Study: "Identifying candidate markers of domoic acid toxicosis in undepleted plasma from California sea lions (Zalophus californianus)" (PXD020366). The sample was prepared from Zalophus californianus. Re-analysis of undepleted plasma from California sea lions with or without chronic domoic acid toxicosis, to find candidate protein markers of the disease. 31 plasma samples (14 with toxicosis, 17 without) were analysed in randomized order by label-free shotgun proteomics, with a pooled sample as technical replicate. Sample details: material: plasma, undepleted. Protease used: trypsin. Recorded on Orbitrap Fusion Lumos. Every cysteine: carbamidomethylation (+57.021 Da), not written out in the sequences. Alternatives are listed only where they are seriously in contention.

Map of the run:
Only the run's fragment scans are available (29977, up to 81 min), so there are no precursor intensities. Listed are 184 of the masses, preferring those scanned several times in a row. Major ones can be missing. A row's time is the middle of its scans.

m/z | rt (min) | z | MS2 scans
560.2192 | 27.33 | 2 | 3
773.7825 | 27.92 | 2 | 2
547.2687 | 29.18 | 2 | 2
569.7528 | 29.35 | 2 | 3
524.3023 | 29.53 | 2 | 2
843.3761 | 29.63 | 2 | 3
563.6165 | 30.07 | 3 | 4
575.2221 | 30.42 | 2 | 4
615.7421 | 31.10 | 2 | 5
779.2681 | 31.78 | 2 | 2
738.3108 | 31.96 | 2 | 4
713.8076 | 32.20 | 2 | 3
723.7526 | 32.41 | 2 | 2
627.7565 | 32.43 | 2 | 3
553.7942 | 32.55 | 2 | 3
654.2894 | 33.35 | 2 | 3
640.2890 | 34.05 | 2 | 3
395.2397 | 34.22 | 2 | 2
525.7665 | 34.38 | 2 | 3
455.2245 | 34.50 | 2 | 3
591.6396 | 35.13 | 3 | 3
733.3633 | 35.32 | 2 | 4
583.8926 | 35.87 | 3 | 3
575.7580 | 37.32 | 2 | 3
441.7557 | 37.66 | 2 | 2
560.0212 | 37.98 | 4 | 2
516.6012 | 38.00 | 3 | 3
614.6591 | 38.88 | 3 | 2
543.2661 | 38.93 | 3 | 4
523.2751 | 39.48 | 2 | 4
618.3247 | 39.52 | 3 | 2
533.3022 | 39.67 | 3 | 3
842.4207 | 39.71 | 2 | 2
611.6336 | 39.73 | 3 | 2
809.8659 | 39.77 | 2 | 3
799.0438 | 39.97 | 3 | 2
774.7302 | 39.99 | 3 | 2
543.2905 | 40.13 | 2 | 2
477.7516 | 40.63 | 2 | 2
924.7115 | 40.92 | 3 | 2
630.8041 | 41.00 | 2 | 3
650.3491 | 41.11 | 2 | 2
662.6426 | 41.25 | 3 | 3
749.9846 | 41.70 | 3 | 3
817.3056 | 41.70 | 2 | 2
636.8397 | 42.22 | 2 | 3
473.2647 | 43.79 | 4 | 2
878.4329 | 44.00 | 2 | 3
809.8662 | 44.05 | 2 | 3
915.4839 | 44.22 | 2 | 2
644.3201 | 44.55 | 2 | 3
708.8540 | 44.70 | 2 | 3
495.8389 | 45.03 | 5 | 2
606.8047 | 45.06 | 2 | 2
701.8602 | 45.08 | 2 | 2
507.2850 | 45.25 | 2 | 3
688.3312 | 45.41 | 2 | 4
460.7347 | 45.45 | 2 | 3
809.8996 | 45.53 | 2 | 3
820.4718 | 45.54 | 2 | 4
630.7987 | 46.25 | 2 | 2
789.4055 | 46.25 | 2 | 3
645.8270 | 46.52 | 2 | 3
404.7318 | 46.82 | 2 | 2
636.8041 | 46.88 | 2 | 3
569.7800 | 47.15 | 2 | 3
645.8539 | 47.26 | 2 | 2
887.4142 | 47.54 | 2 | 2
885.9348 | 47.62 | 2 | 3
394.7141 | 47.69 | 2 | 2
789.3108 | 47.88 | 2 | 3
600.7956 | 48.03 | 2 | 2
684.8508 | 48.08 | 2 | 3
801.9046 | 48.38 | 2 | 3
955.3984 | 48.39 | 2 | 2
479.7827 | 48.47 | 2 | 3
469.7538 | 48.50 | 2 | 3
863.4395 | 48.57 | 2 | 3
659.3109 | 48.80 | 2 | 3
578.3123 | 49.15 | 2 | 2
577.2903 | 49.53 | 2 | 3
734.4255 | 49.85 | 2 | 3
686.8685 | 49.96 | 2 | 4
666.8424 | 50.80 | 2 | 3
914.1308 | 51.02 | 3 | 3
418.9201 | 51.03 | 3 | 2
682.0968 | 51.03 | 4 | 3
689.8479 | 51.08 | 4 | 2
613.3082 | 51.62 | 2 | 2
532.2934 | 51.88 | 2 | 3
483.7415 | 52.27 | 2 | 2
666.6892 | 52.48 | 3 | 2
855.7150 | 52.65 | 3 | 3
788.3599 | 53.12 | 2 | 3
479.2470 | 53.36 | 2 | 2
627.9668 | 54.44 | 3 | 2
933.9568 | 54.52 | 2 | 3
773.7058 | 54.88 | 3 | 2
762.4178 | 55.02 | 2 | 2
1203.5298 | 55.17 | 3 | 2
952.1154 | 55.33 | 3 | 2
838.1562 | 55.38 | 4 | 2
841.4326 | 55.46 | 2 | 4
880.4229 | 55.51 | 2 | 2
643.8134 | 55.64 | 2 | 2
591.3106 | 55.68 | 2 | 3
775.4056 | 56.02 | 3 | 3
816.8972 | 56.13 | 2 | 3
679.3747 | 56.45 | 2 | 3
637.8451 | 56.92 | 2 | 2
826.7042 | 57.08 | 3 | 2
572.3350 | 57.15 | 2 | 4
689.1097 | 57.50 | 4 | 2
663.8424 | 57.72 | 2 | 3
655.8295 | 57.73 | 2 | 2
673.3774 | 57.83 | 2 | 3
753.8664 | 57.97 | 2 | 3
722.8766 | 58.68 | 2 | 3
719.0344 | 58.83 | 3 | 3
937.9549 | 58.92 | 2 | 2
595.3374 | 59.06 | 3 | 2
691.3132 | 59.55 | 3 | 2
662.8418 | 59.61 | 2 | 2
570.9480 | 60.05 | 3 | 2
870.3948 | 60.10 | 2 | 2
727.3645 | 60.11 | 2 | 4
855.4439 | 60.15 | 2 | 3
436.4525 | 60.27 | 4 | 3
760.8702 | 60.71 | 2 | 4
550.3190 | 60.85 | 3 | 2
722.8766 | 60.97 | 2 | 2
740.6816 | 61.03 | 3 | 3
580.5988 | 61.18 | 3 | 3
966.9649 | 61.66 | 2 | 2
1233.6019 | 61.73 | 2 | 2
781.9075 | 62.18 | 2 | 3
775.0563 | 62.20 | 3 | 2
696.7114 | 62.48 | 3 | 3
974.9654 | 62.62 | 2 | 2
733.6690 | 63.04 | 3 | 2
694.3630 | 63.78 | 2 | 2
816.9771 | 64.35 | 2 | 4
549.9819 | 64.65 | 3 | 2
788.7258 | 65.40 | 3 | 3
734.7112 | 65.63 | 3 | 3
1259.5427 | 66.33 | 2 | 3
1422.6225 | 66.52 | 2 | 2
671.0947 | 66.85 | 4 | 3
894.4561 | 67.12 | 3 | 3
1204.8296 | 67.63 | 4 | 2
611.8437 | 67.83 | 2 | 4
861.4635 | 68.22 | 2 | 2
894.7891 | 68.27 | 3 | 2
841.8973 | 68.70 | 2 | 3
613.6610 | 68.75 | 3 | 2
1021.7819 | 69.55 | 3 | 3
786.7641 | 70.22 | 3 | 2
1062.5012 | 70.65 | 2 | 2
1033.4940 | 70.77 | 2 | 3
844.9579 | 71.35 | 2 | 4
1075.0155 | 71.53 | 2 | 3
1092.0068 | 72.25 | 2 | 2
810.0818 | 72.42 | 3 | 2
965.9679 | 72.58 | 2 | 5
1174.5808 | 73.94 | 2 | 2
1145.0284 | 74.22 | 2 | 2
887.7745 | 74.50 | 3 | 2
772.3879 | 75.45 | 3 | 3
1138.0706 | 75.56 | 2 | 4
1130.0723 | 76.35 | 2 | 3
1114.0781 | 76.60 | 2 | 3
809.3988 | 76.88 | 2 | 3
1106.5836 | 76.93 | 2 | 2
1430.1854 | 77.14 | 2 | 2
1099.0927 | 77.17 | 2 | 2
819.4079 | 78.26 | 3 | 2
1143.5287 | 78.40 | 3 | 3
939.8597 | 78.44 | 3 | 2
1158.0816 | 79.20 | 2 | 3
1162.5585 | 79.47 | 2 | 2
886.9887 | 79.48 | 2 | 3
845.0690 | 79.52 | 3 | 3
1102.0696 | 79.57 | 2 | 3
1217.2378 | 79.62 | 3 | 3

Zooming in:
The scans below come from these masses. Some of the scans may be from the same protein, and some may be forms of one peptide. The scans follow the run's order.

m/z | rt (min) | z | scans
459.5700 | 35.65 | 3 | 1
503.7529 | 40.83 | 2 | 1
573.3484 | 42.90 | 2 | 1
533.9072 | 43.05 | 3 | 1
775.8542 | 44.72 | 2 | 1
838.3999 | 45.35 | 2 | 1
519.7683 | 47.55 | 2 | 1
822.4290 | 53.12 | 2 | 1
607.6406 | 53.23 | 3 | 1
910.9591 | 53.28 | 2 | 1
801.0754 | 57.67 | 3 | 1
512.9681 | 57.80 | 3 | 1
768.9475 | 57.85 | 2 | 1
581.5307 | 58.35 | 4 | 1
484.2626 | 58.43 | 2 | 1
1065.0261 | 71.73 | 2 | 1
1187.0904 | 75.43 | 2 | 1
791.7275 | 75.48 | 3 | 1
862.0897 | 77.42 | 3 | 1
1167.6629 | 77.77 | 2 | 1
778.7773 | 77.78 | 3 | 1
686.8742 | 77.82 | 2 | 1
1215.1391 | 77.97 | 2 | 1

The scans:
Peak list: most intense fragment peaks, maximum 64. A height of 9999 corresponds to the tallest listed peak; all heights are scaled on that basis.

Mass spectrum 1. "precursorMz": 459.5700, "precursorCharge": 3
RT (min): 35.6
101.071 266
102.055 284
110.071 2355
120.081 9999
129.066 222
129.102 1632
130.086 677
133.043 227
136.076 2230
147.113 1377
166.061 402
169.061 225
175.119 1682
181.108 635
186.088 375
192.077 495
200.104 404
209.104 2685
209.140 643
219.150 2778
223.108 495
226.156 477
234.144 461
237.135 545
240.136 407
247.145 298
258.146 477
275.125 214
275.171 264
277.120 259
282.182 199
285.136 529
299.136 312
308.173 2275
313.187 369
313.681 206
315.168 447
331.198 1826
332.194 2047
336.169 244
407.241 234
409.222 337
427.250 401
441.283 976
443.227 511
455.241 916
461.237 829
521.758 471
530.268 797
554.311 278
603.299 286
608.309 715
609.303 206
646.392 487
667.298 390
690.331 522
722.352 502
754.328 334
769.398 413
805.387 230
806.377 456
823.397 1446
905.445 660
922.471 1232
Ion assignments: 147.113 y1 | 275.171 y2 | 332.194 y3 | 461.237 y4 | 608.309 y5 | 722.352 y6 | 823.397 y7 | 922.471 y8 | 530.268 y9^2+ | 247.145 b2 | 455.241 b4 | 554.311 b5 | 769.398 b7 | 129.102 y1-H2O | 130.086 y1-NH3 | 258.146 y2-NH3 | 315.168 y3-NH3 | 443.227 y4-H2O | 805.387 y7-H2O | 806.377 y7-NH3 | 905.445 y8-NH3 | 521.758 y9-NH3^2+ | 219.150 a2 | 427.250 a4 | 181.108 int. AH-CO | 186.088 int. GQ | 209.104 int. AH | 209.140 int. HV-CO | 237.135 int. HV | 277.120 int. FE | 308.173 int. VAH | 407.241 int. VAHV | 409.222 int. AHVT | 101.071 Q immonium | 102.055 E immonium | 110.071 H immonium | 120.081 F immonium
Match: FVAHVTNFEGQK [0.99]

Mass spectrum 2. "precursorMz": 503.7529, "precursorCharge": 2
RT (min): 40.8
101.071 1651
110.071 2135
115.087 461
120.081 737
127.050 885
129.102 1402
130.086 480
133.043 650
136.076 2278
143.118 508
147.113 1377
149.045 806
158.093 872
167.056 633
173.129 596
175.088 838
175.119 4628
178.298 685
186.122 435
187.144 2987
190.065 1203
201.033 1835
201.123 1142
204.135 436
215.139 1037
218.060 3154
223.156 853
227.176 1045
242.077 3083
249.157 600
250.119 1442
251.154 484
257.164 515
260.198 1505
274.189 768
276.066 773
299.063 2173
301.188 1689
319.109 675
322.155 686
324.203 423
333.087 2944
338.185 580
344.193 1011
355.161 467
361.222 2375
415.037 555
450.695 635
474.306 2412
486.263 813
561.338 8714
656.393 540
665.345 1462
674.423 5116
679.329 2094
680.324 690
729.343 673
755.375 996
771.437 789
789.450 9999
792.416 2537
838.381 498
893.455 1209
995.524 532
Ion assignments: 175.119 y1 | 274.189 y2 | 361.222 y3 | 474.306 y4 | 561.338 y5 | 674.423 y6 | 789.450 y7 | 218.060 b2 | 333.087 b3 | 158.093 y1-NH3 | 257.164 y2-NH3 | 344.193 y3-NH3 | 771.437 y7-H2O | 190.065 a2 | 173.129 int. LS-CO | 201.123 int. LS | 276.066 int. CD | 133.043 C(cam) immonium
Match: GCDLSISVR [0.99]

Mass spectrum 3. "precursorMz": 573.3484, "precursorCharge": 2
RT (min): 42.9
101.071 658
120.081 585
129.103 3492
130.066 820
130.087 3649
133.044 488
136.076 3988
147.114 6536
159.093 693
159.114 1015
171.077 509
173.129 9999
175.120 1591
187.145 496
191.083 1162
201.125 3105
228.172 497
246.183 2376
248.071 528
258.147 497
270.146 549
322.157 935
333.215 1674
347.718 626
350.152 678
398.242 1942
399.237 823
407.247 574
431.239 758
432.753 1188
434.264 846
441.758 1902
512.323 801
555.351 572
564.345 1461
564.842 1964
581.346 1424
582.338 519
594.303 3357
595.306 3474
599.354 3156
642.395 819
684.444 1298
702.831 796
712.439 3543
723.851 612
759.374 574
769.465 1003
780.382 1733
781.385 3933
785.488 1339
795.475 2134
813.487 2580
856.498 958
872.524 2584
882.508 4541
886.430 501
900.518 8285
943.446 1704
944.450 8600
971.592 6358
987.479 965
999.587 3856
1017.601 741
Ion assignments: 147.114 y1 | 246.183 y2 | 333.215 y3 | 434.264 y4 | 399.237 b3 | 512.323 b4 | 599.354 b5 | 712.439 b6 | 813.487 b7 | 407.247 b7^2+ | 900.518 b8 | 999.587 b9 | 129.103 y1-H2O | 130.087 y1-NH3 | 228.172 y2-H2O | 581.346 b5-H2O | 347.718 b6-H2O^2+ | 795.475 b7-H2O | 398.242 b7-H2O^2+ | 882.508 b8-H2O | 441.758 b8-H2O^2+ | 684.444 a6 | 785.488 a7 | 872.524 a8 | 971.592 a9 | 564.345 precursor-H2O^2+ | 564.842 precursor-NH3^2+ | 173.129 int. IS-CO | 201.125 int. IS
Match: RLEISLTSVK [0.99]

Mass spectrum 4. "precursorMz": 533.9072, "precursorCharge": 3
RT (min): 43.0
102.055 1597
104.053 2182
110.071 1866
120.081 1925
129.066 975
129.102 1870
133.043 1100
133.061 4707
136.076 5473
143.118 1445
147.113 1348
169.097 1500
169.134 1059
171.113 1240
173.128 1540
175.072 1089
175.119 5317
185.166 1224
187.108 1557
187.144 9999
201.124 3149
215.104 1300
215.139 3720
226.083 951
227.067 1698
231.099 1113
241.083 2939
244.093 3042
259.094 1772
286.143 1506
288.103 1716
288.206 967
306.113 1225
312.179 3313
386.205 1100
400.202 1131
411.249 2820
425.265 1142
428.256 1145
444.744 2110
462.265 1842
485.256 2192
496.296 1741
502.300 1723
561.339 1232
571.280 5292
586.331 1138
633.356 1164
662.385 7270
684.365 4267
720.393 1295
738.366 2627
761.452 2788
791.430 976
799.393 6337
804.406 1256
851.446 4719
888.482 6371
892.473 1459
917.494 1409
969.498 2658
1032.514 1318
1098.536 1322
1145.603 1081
Ion assignments: 175.119 y1 | 312.179 y2 | 411.249 y3 | 571.280 y4 | 286.143 y4^2+ | 684.365 y5 | 799.393 y6 | 400.202 y6^2+ | 969.498 y8 | 485.256 y8^2+ | 1098.536 y9 | 244.093 b2 | 226.083 b2-H2O | 227.067 b2-NH3 | 102.055 E immonium | 110.071 H immonium | 133.043 C(cam) immonium
Match: DQEEEGLDLCVHR [0.99]

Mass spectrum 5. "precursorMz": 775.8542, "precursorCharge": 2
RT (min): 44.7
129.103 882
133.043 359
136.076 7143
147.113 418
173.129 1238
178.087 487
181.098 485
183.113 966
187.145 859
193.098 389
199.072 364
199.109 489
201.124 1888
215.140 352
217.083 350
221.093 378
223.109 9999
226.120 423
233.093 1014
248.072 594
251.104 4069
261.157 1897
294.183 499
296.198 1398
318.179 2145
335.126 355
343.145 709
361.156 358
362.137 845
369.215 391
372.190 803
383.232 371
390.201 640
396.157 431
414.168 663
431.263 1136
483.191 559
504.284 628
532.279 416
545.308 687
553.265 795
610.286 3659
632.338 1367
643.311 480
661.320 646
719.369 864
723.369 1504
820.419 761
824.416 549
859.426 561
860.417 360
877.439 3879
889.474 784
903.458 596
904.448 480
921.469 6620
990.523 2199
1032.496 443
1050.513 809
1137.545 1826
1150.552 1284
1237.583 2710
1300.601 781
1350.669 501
Ion assignments: 147.113 y1 | 261.157 y2 | 390.201 y3 | 553.265 y4 | 610.286 y5 | 723.369 y6 | 824.416 y7 | 921.469 y8 | 1050.513 y9 | 1137.545 y10 | 1300.601 y11 | 251.104 b2 | 414.168 b3 | 129.103 y1-H2O | 372.190 y3-H2O | 903.458 y8-H2O | 904.448 y8-NH3 | 1032.496 y9-H2O | 233.093 b2-H2O | 396.157 b3-H2O | 483.191 b4-H2O | 223.109 a2 | 181.098 int. PT-H2O | 187.145 int. TI-CO | 193.098 int. GY-CO | 199.072 int. SE-H2O | 199.109 int. PT | 215.140 int. TI | 217.083 int. SE | 221.093 int. GY | 369.215 int. PTIG | 532.279 int. PTIGY | 661.320 int. PTIGYE | 136.076 Y immonium
Match: SYYSEPTIGYENK [0.99]

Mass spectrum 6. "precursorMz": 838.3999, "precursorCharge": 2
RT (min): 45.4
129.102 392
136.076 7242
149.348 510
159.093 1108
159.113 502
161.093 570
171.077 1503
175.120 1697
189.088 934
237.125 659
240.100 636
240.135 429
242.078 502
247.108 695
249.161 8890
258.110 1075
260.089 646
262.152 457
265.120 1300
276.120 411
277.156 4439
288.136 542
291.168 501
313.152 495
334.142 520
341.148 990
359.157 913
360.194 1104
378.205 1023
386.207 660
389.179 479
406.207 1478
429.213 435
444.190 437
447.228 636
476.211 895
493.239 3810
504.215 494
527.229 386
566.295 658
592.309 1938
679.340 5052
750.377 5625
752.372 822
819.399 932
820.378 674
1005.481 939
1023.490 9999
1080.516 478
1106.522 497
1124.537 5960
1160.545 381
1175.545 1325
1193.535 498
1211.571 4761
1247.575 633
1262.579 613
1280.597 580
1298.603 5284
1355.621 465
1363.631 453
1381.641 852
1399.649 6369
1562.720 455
Ion assignments: 175.120 y1 | 262.152 y2 | 406.207 y4 | 493.239 y5 | 592.309 y6 | 679.340 y7 | 750.377 y8 | 1023.490 y10 | 1124.537 y11 | 1211.571 y12 | 1298.603 y13 | 1399.649 y14 | 1562.720 y15 | 277.156 b2 | 378.205 b3 | 389.179 y4-NH3 | 476.211 y5-NH3 | 819.399 y9-H2O | 820.378 y9-NH3 | 1005.481 y10-H2O | 1106.522 y11-H2O | 1280.597 y13-H2O | 1381.641 y14-H2O | 360.194 b3-H2O | 447.228 b4-H2O | 249.161 a2 | 161.093 int. TS-CO | 171.077 int. TS-H2O | 189.088 int. TS | 237.125 int. YT-CO | 247.108 int. YT-H2O | 258.110 int. TSS-H2O | 265.120 int. YT | 276.120 int. TSS | 288.136 int. TW | 136.076 Y immonium | 159.093 W immonium
Match: LYTSSTWSASVSGSSR [0.99]

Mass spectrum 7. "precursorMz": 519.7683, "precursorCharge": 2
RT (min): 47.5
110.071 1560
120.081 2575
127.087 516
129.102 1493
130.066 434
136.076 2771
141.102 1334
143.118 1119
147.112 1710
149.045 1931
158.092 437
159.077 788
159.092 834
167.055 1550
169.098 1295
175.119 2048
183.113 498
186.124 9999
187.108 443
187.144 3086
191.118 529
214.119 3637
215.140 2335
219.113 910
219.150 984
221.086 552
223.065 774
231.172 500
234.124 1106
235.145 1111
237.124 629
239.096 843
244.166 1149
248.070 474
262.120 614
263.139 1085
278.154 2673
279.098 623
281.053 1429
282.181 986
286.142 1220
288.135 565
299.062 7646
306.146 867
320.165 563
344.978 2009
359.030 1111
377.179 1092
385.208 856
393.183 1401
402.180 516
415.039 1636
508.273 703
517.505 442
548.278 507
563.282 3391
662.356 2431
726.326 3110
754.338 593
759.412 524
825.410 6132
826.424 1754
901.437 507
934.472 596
Ion assignments: 147.112 y1 | 278.154 y2 | 393.183 y3 | 563.282 y5 | 662.356 y6 | 825.410 y7 | 214.119 b2 | 377.179 b3 | 129.102 y1-H2O | 186.124 a2 | 385.208 int. VGLD | 136.076 Y immonium
Match: NVYVGLDMK [0.99]

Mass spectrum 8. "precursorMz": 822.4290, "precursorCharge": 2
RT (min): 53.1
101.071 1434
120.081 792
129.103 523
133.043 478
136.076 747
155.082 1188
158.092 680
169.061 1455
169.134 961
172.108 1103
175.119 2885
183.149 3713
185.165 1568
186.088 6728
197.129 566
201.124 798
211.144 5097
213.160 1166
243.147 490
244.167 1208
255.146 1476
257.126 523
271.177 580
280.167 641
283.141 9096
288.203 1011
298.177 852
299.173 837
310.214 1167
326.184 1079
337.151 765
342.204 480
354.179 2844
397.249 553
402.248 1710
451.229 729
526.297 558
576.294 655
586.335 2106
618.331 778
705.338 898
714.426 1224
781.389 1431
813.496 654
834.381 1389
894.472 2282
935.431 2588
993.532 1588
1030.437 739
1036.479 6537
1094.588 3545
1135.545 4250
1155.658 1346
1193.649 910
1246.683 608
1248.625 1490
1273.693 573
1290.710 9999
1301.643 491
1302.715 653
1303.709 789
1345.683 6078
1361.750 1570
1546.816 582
Ion assignments: 175.119 y1 | 288.203 y2 | 576.294 y4 | 705.338 y5 | 834.381 y6 | 935.431 y7 | 1036.479 y8 | 1135.545 y9 | 1248.625 y10 | 1345.683 y11 | 186.088 b2 | 299.173 b3 | 169.061 b2-NH3 | 158.092 a2 | 271.177 a3 | 310.214 int. PLV | 101.071 Q immonium | 133.043 C(cam) immonium
Match: ANIPLVTTEECQIR [0.90]

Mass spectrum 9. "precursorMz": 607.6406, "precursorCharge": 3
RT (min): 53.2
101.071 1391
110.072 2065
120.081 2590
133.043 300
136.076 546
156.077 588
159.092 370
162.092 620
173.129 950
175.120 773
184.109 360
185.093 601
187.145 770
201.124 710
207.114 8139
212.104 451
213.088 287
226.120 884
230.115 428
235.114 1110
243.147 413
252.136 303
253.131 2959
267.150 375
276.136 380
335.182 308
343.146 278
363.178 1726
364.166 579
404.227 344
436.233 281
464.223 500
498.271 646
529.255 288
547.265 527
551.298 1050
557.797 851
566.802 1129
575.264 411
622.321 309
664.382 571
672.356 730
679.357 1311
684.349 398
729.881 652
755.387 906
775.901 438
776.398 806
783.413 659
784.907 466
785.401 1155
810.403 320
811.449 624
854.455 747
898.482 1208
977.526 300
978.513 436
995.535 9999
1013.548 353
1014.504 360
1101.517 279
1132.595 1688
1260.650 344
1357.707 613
Ion assignments: 175.120 y1 | 404.227 y3 | 551.298 y4 | 664.382 y5 | 811.449 y6 | 898.482 y7 | 995.535 y8 | 498.271 y8^2+ | 1132.595 y9 | 566.802 y9^2+ | 1260.650 y10 | 1357.707 y11 | 679.357 y11^2+ | 729.881 y12^2+ | 977.526 y8-H2O | 978.513 y8-NH3 | 557.797 y9-H2O^2+ | 622.321 y10-NH3^2+ | 784.907 y13-H2O^2+ | 785.401 y13-NH3^2+ | 207.114 a2 | 185.093 int. PS | 212.104 int. QT-H2O | 226.120 int. PQ | 230.115 int. QT | 276.136 int. FQ | 363.178 int. PQH | 547.265 int. PQHPS | 101.071 Q immonium | 110.072 H immonium | 120.081 F immonium
Match: SFQTPQHPSFLFQTR [0.99]

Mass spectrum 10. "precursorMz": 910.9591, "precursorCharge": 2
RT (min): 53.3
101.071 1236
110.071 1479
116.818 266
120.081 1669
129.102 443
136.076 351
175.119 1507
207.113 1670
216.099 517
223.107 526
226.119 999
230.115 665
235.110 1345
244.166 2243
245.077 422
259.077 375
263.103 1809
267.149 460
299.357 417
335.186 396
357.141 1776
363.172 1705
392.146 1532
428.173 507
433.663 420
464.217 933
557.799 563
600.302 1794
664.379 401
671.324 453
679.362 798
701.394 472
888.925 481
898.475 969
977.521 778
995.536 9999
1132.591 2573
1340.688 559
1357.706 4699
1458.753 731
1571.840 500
Same neutral mass as scan 9, at another charge and at about the same time. Recurring here: that scan's y1, y5, y7, y8, y9, y11 and y11^2+.
Ion assignments: 175.119 y1 | 664.379 y5 | 898.475 y7 | 995.536 y8 | 1132.591 y9 | 1357.706 y11 | 679.362 y11^2+ | 1458.753 y12 | 235.110 b2 | 363.172 b3 | 464.217 b4 | 977.521 y8-H2O | 557.799 y9-H2O^2+ | 1340.688 y11-NH3 | 671.324 b6-H2O | 207.113 a2 | 226.119 int. PQ | 230.115 int. QT | 101.071 Q immonium | 110.071 H immonium | 120.081 F immonium
Match: SFQTPQHPSFLFQTR [0.99]

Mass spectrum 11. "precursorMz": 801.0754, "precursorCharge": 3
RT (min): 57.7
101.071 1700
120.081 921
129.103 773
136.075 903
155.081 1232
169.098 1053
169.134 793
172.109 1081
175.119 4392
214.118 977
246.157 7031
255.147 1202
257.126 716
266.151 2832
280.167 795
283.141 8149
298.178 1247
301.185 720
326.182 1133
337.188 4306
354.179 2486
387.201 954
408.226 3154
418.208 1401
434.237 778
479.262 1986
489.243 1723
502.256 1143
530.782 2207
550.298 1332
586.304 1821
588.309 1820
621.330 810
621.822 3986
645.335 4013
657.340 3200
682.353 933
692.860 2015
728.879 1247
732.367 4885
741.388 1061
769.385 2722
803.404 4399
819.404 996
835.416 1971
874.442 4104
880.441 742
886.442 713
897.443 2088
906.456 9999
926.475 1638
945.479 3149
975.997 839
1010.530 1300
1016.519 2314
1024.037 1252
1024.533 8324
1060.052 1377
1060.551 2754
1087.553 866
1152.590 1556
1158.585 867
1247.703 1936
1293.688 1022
Ion assignments: 175.119 y1 | 246.157 y2 | 418.208 y4 | 489.243 y5 | 588.309 y6 | 645.335 y7 | 732.367 y8 | 803.404 y9 | 874.442 y10 | 945.479 y11 | 1016.519 y12 | 1087.553 y13 | 1158.585 y14 | 835.416 b9 | 906.456 b10 | 214.118 int. AAA | 266.151 int. PPA | 337.188 int. PPAA | 408.226 int. PPAAA | 479.262 int. PPAAAA
Match: LAACGPPPAAPPAAAAAAAASGVAGDAR with an M+1 precursor [0.99]

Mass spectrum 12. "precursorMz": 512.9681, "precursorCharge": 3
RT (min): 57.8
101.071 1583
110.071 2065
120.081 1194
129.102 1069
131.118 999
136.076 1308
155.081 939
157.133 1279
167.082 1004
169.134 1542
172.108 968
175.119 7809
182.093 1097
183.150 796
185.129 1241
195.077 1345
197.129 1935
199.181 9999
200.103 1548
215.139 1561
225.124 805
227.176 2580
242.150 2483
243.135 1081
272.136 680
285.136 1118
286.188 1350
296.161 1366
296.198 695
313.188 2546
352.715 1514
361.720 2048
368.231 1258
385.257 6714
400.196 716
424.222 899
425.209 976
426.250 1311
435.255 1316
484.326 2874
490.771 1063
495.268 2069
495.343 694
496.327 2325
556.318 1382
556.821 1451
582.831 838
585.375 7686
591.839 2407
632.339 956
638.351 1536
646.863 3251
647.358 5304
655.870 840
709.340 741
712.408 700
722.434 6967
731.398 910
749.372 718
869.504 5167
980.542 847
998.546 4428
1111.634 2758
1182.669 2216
Ion assignments: 175.119 y1 | 385.257 y3 | 484.326 y4 | 585.375 y5 | 722.434 y6 | 361.720 y6^2+ | 869.504 y7 | 435.255 y7^2+ | 998.546 y8 | 1111.634 y9 | 556.318 y9^2+ | 1182.669 y10 | 591.839 y10^2+ | 655.870 y11^2+ | 712.408 y12^2+ | 227.176 b2 | 368.231 y3-NH3 | 352.715 y6-H2O^2+ | 426.250 y7-H2O^2+ | 980.542 y8-H2O | 490.771 y8-H2O^2+ | 582.831 y10-H2O^2+ | 646.863 y11-H2O^2+ | 647.358 y11-NH3^2+ | 199.181 a2 | 157.133 int. AL-CO | 169.134 int. VP-CO | 172.108 int. QA-CO | 185.129 int. AL | 197.129 int. VP | 200.103 int. QA | 215.139 int. LE-CO | 225.124 int. LE-H2O | 242.150 int. LQ | 243.135 int. LE | 285.136 int. FH | 313.188 int. LQA | 101.071 Q immonium | 110.071 H immonium | 120.081 F immonium | 556.821 y9^2+ isotope
Match: ILQALEFHTVPLR [0.99]

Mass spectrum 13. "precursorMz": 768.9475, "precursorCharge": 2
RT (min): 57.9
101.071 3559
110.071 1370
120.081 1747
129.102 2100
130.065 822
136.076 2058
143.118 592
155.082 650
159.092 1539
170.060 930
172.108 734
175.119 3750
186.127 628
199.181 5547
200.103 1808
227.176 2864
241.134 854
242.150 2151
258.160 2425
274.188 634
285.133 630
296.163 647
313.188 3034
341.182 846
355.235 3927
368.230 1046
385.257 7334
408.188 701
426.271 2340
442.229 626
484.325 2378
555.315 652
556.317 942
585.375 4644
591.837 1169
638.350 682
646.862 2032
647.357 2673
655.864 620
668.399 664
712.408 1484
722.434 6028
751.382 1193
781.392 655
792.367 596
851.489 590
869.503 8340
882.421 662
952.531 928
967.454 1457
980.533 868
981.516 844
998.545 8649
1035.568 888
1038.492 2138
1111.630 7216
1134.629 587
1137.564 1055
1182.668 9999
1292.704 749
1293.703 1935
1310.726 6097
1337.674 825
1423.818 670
Same neutral mass as scan 12, at another charge and at about the same time. Shared peaks include scan 12's y7, y8, y9, y9^2+, y10, y10^2+, y11^2+ and y12^2+.
Ion assignments: 175.119 y1 | 385.257 y3 | 484.325 y4 | 585.375 y5 | 722.434 y6 | 869.503 y7 | 998.545 y8 | 1111.630 y9 | 556.317 y9^2+ | 1182.668 y10 | 591.837 y10^2+ | 1310.726 y11 | 655.864 y11^2+ | 1423.818 y12 | 712.408 y12^2+ | 227.176 b2 | 355.235 b3 | 426.271 b4 | 668.399 b6 | 952.531 b8 | 368.230 y3-NH3 | 851.489 y7-H2O | 980.533 y8-H2O | 981.516 y8-NH3 | 1292.704 y11-H2O | 1293.703 y11-NH3 | 646.862 y11-H2O^2+ | 647.357 y11-NH3^2+ | 1035.568 b9-H2O | 1134.629 b10-H2O | 199.181 a2 | 172.108 int. QA-CO | 200.103 int. QA | 242.150 int. LQ | 285.133 int. FH | 313.188 int. LQA | 442.229 int. QALE | 101.071 Q immonium | 110.071 H immonium | 120.081 F immonium
Match: ILQALEFHTVPLR [0.99]

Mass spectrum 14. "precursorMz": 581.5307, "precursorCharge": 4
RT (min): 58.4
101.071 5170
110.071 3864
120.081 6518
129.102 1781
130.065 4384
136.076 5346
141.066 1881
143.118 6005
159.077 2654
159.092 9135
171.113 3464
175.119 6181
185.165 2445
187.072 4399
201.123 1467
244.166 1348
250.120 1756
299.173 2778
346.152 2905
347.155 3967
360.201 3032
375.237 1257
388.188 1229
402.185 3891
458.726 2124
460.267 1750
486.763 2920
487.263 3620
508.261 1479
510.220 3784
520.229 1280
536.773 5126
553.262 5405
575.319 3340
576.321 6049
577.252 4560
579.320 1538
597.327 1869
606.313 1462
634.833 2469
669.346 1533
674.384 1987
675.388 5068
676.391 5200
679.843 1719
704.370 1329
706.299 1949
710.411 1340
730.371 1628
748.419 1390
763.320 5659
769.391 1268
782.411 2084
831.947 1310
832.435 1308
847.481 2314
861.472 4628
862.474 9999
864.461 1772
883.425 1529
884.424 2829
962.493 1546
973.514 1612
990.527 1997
Ion assignments: 175.119 y1 | 360.201 y3 | 520.229 y4 | 577.252 y5 | 706.299 y6 | 763.320 y7 | 402.185 b6^2+ | 458.726 b7^2+ | 508.261 b8^2+ | 536.773 b9^2+ | 634.833 b11-H2O^2+ | 101.071 Q immonium | 110.071 H immonium | 159.092 W immonium
Match: HNEVWHLVGITSWGEGCGQR with an M+1 precursor [0.90]

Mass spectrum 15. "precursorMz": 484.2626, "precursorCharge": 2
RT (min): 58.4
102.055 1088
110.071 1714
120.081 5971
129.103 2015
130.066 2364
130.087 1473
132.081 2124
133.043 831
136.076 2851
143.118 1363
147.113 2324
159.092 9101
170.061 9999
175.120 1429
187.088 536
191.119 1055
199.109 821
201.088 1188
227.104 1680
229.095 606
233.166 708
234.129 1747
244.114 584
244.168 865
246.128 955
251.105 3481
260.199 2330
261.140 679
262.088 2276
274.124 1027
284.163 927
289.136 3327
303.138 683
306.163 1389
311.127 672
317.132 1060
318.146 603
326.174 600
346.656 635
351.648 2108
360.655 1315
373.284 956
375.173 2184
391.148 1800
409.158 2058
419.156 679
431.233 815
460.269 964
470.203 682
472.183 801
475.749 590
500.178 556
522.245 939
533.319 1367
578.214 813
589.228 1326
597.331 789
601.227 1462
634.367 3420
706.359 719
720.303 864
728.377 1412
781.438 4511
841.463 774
Ion assignments: 147.113 y1 | 260.199 y2 | 373.284 y3 | 533.319 y4 | 634.367 y5 | 781.438 y6 | 129.103 y1-H2O | 130.087 y1-NH3 | 306.163 a2 | 475.749 precursor-NH3^2+ | 375.173 int. TCI | 391.148 int. FTC-H2O | 409.158 int. FTC | 522.245 int. FTCI | 120.081 F immonium | 133.043 C(cam) immonium | 159.092 W immonium
Match: WFTCILK [0.90]

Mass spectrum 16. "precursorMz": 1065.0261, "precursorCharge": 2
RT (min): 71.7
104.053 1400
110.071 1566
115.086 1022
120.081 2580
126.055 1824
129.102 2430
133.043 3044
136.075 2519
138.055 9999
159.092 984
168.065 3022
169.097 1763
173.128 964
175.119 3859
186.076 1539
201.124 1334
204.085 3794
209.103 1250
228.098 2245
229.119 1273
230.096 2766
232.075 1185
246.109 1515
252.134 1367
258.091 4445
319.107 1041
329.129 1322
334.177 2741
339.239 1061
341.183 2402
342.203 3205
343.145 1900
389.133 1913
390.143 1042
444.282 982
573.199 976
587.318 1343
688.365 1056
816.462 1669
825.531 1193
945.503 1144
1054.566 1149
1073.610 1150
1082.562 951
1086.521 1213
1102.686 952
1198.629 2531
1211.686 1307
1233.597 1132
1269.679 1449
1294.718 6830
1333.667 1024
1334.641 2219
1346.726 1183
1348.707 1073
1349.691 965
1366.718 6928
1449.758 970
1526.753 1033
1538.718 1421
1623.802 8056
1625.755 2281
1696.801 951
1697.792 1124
Ion assignments: 175.119 y1 | 1054.566 y9 | 1198.629 y11 | 1269.679 y12 | 1366.718 y13 | 1526.753 y14 | 1623.802 y15 | 246.109 b3 | 1348.707 y13-H2O | 1349.691 y13-NH3 | 228.098 b3-H2O | 341.183 b4-H2O | 329.129 int. CPA | 120.081 F immonium | 133.043 C(cam) immonium
Match: SASLFPCPAGSFSSFQAVIR [0.90]

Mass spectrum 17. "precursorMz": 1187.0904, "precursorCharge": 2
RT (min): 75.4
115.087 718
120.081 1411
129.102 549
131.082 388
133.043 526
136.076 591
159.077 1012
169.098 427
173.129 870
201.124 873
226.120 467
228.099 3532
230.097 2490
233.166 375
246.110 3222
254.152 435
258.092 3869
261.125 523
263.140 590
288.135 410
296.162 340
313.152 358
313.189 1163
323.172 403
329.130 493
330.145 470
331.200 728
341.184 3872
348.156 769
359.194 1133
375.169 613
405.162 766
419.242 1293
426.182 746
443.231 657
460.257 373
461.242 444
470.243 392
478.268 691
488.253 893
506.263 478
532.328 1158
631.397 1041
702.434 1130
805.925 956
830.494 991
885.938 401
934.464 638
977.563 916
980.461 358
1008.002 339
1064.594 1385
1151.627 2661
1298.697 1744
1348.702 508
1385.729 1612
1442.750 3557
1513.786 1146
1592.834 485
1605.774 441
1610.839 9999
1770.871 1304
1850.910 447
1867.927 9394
Against scan 16, this peptide measures about 244.13 Da heavier. The peaks in common include scan 16's b3. Shifted by that mass: scan 16's y1 to 419.242 (y3 here), y9 to 1298.697 (y11 here), y11 to 1442.750 (y13 here), y12 to 1513.786 (y14 here), y13 to 1610.839 (y15 here).
Ion assignments: 263.140 y2 | 419.242 y3 | 532.328 y4 | 631.397 y5 | 702.434 y6 | 830.494 y7 | 977.563 y8 | 1064.594 y9 | 1151.627 y10 | 1298.697 y11 | 1385.729 y12 | 1442.750 y13 | 1513.786 y14 | 1610.839 y15 | 805.925 y15^2+ | 1770.871 y16 | 885.938 y16^2+ | 1867.927 y17 | 934.464 y17^2+ | 1008.002 y18^2+ | 159.077 b2 | 246.110 b3 | 359.194 b4 | 506.263 b5 | 1592.834 y15-H2O | 1850.910 y17-NH3 | 228.099 b3-H2O | 341.184 b4-H2O | 488.253 b5-H2O | 131.082 a2 | 331.200 a4 | 478.268 a5 | 169.098 int. PA | 173.129 int. SL-CO | 201.124 int. SL | 226.120 int. PAG | 230.097 int. PC-CO | 258.092 int. PC | 313.152 int. PAGS | 329.130 int. CPA | 405.162 int. FPC | 426.182 int. PCPA | 120.081 F immonium | 133.043 C(cam) immonium
Match: SASLFPCPAGSFSSFQAVIRPF [0.99]

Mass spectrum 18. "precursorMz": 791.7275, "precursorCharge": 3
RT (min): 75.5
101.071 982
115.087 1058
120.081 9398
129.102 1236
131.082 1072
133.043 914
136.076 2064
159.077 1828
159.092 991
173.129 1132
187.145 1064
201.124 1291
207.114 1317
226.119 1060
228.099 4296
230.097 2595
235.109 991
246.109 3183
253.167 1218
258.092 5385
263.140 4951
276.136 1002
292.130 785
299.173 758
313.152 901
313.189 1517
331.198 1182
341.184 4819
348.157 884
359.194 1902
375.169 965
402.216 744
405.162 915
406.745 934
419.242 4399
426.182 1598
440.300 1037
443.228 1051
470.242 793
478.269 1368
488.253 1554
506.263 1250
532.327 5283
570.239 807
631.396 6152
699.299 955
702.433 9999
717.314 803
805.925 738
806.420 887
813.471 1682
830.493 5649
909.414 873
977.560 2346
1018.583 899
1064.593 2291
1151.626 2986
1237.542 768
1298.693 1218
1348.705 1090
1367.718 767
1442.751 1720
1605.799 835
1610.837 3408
Same neutral mass as scan 17, at another charge and at about the same time. Recurring here: scan 17's y7, y8, y9, y10, y11, y13, y15 and y15^2+.
Ion assignments: 263.140 y2 | 419.242 y3 | 532.327 y4 | 631.396 y5 | 702.433 y6 | 830.493 y7 | 977.560 y8 | 1064.593 y9 | 1151.626 y10 | 1298.693 y11 | 1442.751 y13 | 1610.837 y15 | 805.925 y15^2+ | 159.077 b2 | 246.109 b3 | 359.194 b4 | 506.263 b5 | 402.216 y3-NH3 | 813.471 y7-NH3 | 1367.718 y12-H2O | 228.099 b3-H2O | 341.184 b4-H2O | 488.253 b5-H2O | 131.082 a2 | 331.198 a4 | 478.269 a5 | 173.129 int. SL-CO | 201.124 int. SL | 207.114 int. SF-CO | 226.119 int. PAG | 230.097 int. PC-CO | 235.109 int. SF | 258.092 int. PC | 276.136 int. FQ | 292.130 int. GSF | 299.173 int. QAV | 313.152 int. PAGS | 405.162 int. FPC | 426.182 int. PCPA | 440.300 int. AVIR | 570.239 int. PCPAGS | 101.071 Q immonium | 120.081 F immonium | 133.043 C(cam) immonium | 806.420 y15^2+ isotope
Match: SASLFPCPAGSFSSFQAVIRPF [0.99]

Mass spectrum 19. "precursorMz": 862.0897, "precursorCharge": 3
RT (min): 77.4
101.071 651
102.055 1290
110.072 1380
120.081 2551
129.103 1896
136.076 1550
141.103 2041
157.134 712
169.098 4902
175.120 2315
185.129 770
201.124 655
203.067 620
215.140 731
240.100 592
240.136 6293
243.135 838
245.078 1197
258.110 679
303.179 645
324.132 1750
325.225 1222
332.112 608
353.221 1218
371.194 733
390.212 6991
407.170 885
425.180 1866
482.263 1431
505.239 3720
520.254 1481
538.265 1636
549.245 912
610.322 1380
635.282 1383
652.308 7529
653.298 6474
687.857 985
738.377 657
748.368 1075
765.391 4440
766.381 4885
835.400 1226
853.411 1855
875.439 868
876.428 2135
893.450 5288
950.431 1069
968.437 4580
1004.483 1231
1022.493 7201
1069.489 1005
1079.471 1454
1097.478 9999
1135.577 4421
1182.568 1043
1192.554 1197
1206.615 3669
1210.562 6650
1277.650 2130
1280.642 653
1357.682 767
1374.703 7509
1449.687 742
Ion assignments: 175.120 y1 | 303.179 y2 | 390.212 y3 | 505.239 y4 | 652.308 y5 | 765.391 y6 | 893.450 y7 | 1022.493 y8 | 1135.577 y9 | 1206.615 y10 | 1277.650 y11 | 1374.703 y12 | 687.857 y12^2+ | 324.132 b3 | 425.180 b4 | 538.265 b5 | 653.298 b6 | 766.381 b7 | 853.411 b8 | 968.437 b9 | 1097.478 b10 | 549.245 b10^2+ | 1210.562 b11 | 1449.687 b14 | 875.439 y7-H2O | 876.428 y7-NH3 | 1004.483 y8-H2O | 1357.682 y12-NH3 | 407.170 b4-H2O | 520.254 b5-H2O | 635.282 b6-H2O | 748.368 b7-H2O | 835.400 b8-H2O | 950.431 b9-H2O | 1079.471 b10-H2O | 1192.554 b11-H2O | 738.377 a7 | 1069.489 a10 | 1182.568 a11 | 141.103 int. PA-CO | 157.134 int. AL-CO | 169.098 int. PA | 185.129 int. AL | 201.124 int. LS | 203.067 int. SD | 215.140 int. TL | 240.100 int. EQ-H2O | 240.136 int. PAA | 243.135 int. EL | 245.078 int. DE | 258.110 int. EQ | 332.112 int. SDE | 353.221 int. LPAA | 371.194 int. LEQ | 482.263 int. PAALE | 610.322 int. PAALEQ | 101.071 Q immonium | 102.055 E immonium | 110.072 H immonium | 120.081 F immonium
Match: DAHTLDLSDELPAALEQIFDSQR [0.99]

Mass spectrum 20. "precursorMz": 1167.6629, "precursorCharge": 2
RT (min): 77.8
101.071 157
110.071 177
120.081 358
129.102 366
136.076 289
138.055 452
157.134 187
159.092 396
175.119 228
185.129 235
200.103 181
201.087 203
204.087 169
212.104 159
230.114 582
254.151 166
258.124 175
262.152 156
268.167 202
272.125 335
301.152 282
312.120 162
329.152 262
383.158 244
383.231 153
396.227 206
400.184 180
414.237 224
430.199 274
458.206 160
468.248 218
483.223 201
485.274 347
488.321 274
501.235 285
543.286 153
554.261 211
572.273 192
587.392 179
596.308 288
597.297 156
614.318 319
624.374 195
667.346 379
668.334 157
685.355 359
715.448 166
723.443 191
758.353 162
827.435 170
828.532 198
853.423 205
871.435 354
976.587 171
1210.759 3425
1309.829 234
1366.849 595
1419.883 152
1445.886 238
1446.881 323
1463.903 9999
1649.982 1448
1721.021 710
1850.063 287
Ion assignments: 175.119 y1 | 262.152 y2 | 488.321 y4 | 587.392 y5 | 715.448 y6 | 828.532 y7 | 1210.759 y11 | 1309.829 y12 | 1366.849 y13 | 1463.903 y14 | 1649.982 y15 | 1721.021 y16 | 1850.063 y17 | 185.129 b2 | 414.237 b4 | 485.274 b5 | 614.318 b6 | 685.355 b7 | 871.435 b8 | 1445.886 y14-H2O | 1446.881 y14-NH3 | 723.443 y14-H2O^2+ | 268.167 b3-H2O | 396.227 b4-H2O | 468.248 b5-NH3 | 596.308 b6-H2O | 667.346 b7-H2O | 668.334 b7-NH3 | 853.423 b8-H2O | 157.134 a2 | 200.103 int. QA | 201.087 int. AE | 212.104 int. TQ-H2O | 230.114 int. TQ | 254.151 int. PGV | 258.124 int. AW | 272.125 int. AEA | 301.152 int. TQA | 383.231 int. PTAL | 400.184 int. QAEA | 458.206 int. AEAW | 624.374 int. PTALLQ | 101.071 Q immonium | 159.092 W immonium
Match: ALTQAEAWPGVPTALLQVLLSR [0.99]

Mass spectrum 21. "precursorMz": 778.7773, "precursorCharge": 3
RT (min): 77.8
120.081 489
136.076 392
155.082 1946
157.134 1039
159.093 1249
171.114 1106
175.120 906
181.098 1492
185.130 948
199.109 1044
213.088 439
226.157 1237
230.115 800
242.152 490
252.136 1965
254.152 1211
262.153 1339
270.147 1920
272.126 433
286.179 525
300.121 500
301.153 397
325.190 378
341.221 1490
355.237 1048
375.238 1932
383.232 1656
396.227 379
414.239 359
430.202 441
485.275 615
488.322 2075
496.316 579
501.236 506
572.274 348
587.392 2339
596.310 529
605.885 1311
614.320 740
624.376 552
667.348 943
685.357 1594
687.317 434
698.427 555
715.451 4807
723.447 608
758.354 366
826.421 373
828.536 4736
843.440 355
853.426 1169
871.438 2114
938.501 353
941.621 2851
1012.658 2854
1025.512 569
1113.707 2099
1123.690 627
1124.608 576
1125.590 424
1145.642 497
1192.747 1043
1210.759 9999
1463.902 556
The same neutral mass as scan 20, at another charge and at about the same time. Shared peaks include scan 20's y1, y2, y4, y5, y6, y7, y11 and y14.
Ion assignments: 175.120 y1 | 262.153 y2 | 375.238 y3 | 488.322 y4 | 587.392 y5 | 715.451 y6 | 828.536 y7 | 941.621 y8 | 1012.658 y9 | 1113.707 y10 | 1210.759 y11 | 605.885 y11^2+ | 1463.902 y14 | 185.130 b2 | 286.179 b3 | 414.239 b4 | 485.275 b5 | 614.320 b6 | 685.357 b7 | 871.438 b8 | 1025.512 b10 | 698.427 y6-NH3 | 1192.747 y11-H2O | 723.447 y14-H2O^2+ | 396.227 b4-H2O | 596.310 b6-H2O | 667.348 b7-H2O | 853.426 b8-H2O | 157.134 a2 | 843.440 a8 | 155.082 int. PG | 171.114 int. PT-CO | 181.098 int. PT-H2O | 199.109 int. PT | 230.115 int. TQ | 242.152 int. LQ | 252.136 int. PTA-H2O | 254.152 int. PGV | 270.147 int. PTA | 272.126 int. AEA | 301.153 int. TQA | 341.221 int. LQV | 355.237 int. LLQ | 383.232 int. PTAL | 496.316 int. PTALL | 624.376 int. PTALLQ | 159.093 W immonium
Match: ALTQAEAWPGVPTALLQVLLSR [0.99]

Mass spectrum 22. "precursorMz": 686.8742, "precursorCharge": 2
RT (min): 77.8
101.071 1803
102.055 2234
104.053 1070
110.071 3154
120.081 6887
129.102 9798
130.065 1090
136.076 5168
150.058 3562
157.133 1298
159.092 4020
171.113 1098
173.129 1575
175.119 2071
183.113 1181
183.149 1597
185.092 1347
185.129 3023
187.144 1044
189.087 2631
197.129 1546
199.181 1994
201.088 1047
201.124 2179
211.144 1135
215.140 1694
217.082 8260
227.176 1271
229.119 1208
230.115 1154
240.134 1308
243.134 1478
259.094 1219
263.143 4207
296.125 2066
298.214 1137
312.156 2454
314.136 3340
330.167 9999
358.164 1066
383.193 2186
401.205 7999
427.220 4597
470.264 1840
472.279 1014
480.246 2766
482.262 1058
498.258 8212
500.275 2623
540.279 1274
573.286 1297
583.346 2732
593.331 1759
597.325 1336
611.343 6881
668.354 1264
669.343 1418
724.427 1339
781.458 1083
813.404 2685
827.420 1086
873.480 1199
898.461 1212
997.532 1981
Ion assignments: 150.058 y1 | 263.143 y2 | 873.480 y8 | 217.082 b2 | 330.167 b3 | 401.205 b4 | 500.275 b5 | 597.325 b6 | 813.404 b8 | 997.532 b10 | 312.156 b3-H2O | 383.193 b4-H2O | 482.262 b5-H2O | 189.087 a2 | 472.279 a5 | 296.125 int. PSE-H2O | 298.214 int. LAL | 314.136 int. PSE | 427.220 int. PSEL | 498.258 int. PSELA | 611.343 int. PSELAL | 102.055 E immonium | 104.053 M immonium
Match: SELAVPSELALLM [0.99]

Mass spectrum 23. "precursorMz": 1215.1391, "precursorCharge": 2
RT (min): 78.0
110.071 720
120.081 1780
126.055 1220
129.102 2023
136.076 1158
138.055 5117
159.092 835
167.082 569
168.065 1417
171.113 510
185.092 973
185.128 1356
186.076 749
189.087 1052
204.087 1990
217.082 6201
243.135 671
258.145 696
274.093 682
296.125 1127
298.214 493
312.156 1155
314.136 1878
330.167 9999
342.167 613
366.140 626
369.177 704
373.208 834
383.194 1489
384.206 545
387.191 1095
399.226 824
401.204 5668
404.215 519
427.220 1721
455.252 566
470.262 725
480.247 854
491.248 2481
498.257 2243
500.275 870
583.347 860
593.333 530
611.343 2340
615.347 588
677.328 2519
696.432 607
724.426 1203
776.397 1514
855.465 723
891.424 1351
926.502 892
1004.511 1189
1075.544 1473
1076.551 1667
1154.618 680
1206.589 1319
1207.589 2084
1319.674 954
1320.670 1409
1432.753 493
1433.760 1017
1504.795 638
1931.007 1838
Relative to scan 22, the neutral mass is about 1056.53 Da heavier. The peaks in common include scan 22's b2, b3, b4 and b5. Moved by the same mass: scan 22's y1 to 1206.589 (y10 here), y2 to 1319.674 (y11 here).
Ion assignments: 404.215 y3 | 491.248 y4 | 677.328 y5 | 776.397 y6 | 891.424 y7 | 1004.511 y8 | 1075.544 y9 | 1206.589 y10 | 1319.674 y11 | 1432.753 y12 | 217.082 b2 | 330.167 b3 | 401.204 b4 | 500.275 b5 | 129.102 y1-H2O | 258.145 y2-H2O | 387.191 y3-NH3 | 312.156 b3-H2O | 383.194 b4-H2O | 189.087 a2 | 373.208 a4 | 167.082 int. PS-H2O | 171.113 int. AV | 185.092 int. PS | 185.128 int. LA | 243.135 int. EL | 296.125 int. PSE-H2O | 298.214 int. LAL | 314.136 int. PSE | 399.226 int. ALDV | 427.220 int. PSEL | 498.257 int. PSELA | 611.343 int. PSELAL | 159.092 W immonium | 1076.551 y9 isotope | 1320.670 y11 isotope
Match: SELAVPSELALLMALDVWSQEK [0.99]

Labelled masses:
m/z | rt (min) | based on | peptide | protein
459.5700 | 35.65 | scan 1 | FVAHVTNFEGQK | Galectin-3-binding protein (A0A6J2FLH2)
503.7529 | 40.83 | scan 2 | GCDLSISVR | Galectin-3-binding protein (A0A6J2FLH2)
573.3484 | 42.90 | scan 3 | RLEISLTSVK | Galectin-3-binding protein (A0A6J2FLH2)
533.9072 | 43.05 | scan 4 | DQEEEGLDLCVHR | Galectin-3-binding protein (A0A6J2FLH2)
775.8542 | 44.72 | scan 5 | SYYSEPTIGYENK | Galectin-3-binding protein (A0A6J2FLH2)
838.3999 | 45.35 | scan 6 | LYTSSTWSASVSGSSR | Galectin-3-binding protein (A0A6J2FLH2)
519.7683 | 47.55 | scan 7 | NVYVGLDMK | F11
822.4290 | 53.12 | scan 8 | ANIPLVTTEECQIR | F11
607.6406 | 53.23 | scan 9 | SFQTPQHPSFLFQTR | Galectin-3-binding protein (A0A6J2FLH2)
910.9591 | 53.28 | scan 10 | SFQTPQHPSFLFQTR | Galectin-3-binding protein (A0A6J2FLH2)
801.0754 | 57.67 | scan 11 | LAACGPPPAAPPAAAAAAAASGVAGDAR with an M+1 precursor | IGFBP2
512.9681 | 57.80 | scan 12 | ILQALEFHTVPLR | Galectin-3-binding protein (A0A6J2FLH2)
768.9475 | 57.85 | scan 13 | ILQALEFHTVPLR | Galectin-3-binding protein (A0A6J2FLH2)
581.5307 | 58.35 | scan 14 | HNEVWHLVGITSWGEGCGQR with an M+1 precursor | F11
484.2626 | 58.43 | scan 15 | WFTCILK | F11
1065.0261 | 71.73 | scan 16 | SASLFPCPAGSFSSFQAVIR | Galectin-3-binding protein (A0A6J2FLH2)
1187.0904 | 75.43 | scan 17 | SASLFPCPAGSFSSFQAVIRPF | Galectin-3-binding protein (A0A6J2FLH2)
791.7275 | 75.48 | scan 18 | SASLFPCPAGSFSSFQAVIRPF | Galectin-3-binding protein (A0A6J2FLH2)
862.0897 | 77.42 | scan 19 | DAHTLDLSDELPAALEQIFDSQR | Galectin-3-binding protein (A0A6J2FLH2)
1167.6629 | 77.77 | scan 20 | ALTQAEAWPGVPTALLQVLLSR | Galectin-3-binding protein (A0A6J2FLH2)
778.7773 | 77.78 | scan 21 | ALTQAEAWPGVPTALLQVLLSR | Galectin-3-binding protein (A0A6J2FLH2)
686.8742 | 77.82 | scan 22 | SELAVPSELALLM | Galectin-3-binding protein (A0A6J2FLH2)
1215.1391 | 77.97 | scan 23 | SELAVPSELALLMALDVWSQEK | Galectin-3-binding protein (A0A6J2FLH2)

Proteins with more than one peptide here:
- Scans 1, 2, 3, 4, 5, 6, 9, 10, 12, 13, 16, 17, 18, 19, 20, 21, 22 and 23: 14 peptides of Galectin-3-binding protein (LOC113939239, A0A6J2FLH2). These scans cover residues 436-467, 470-482, 525-534, 598-641, 686-698, 717-732, 737-751, 786-798, 807-818 and 832-853 of its 862 residues.
- Scans 7, 8, 14 and 15: 4 peptides of Coagulation factor XI isoform X1 (F11, A0A6J2DEY6). These scans cover residues 73-79, 113-121, 555-568 and 603-622 of its 652 residues.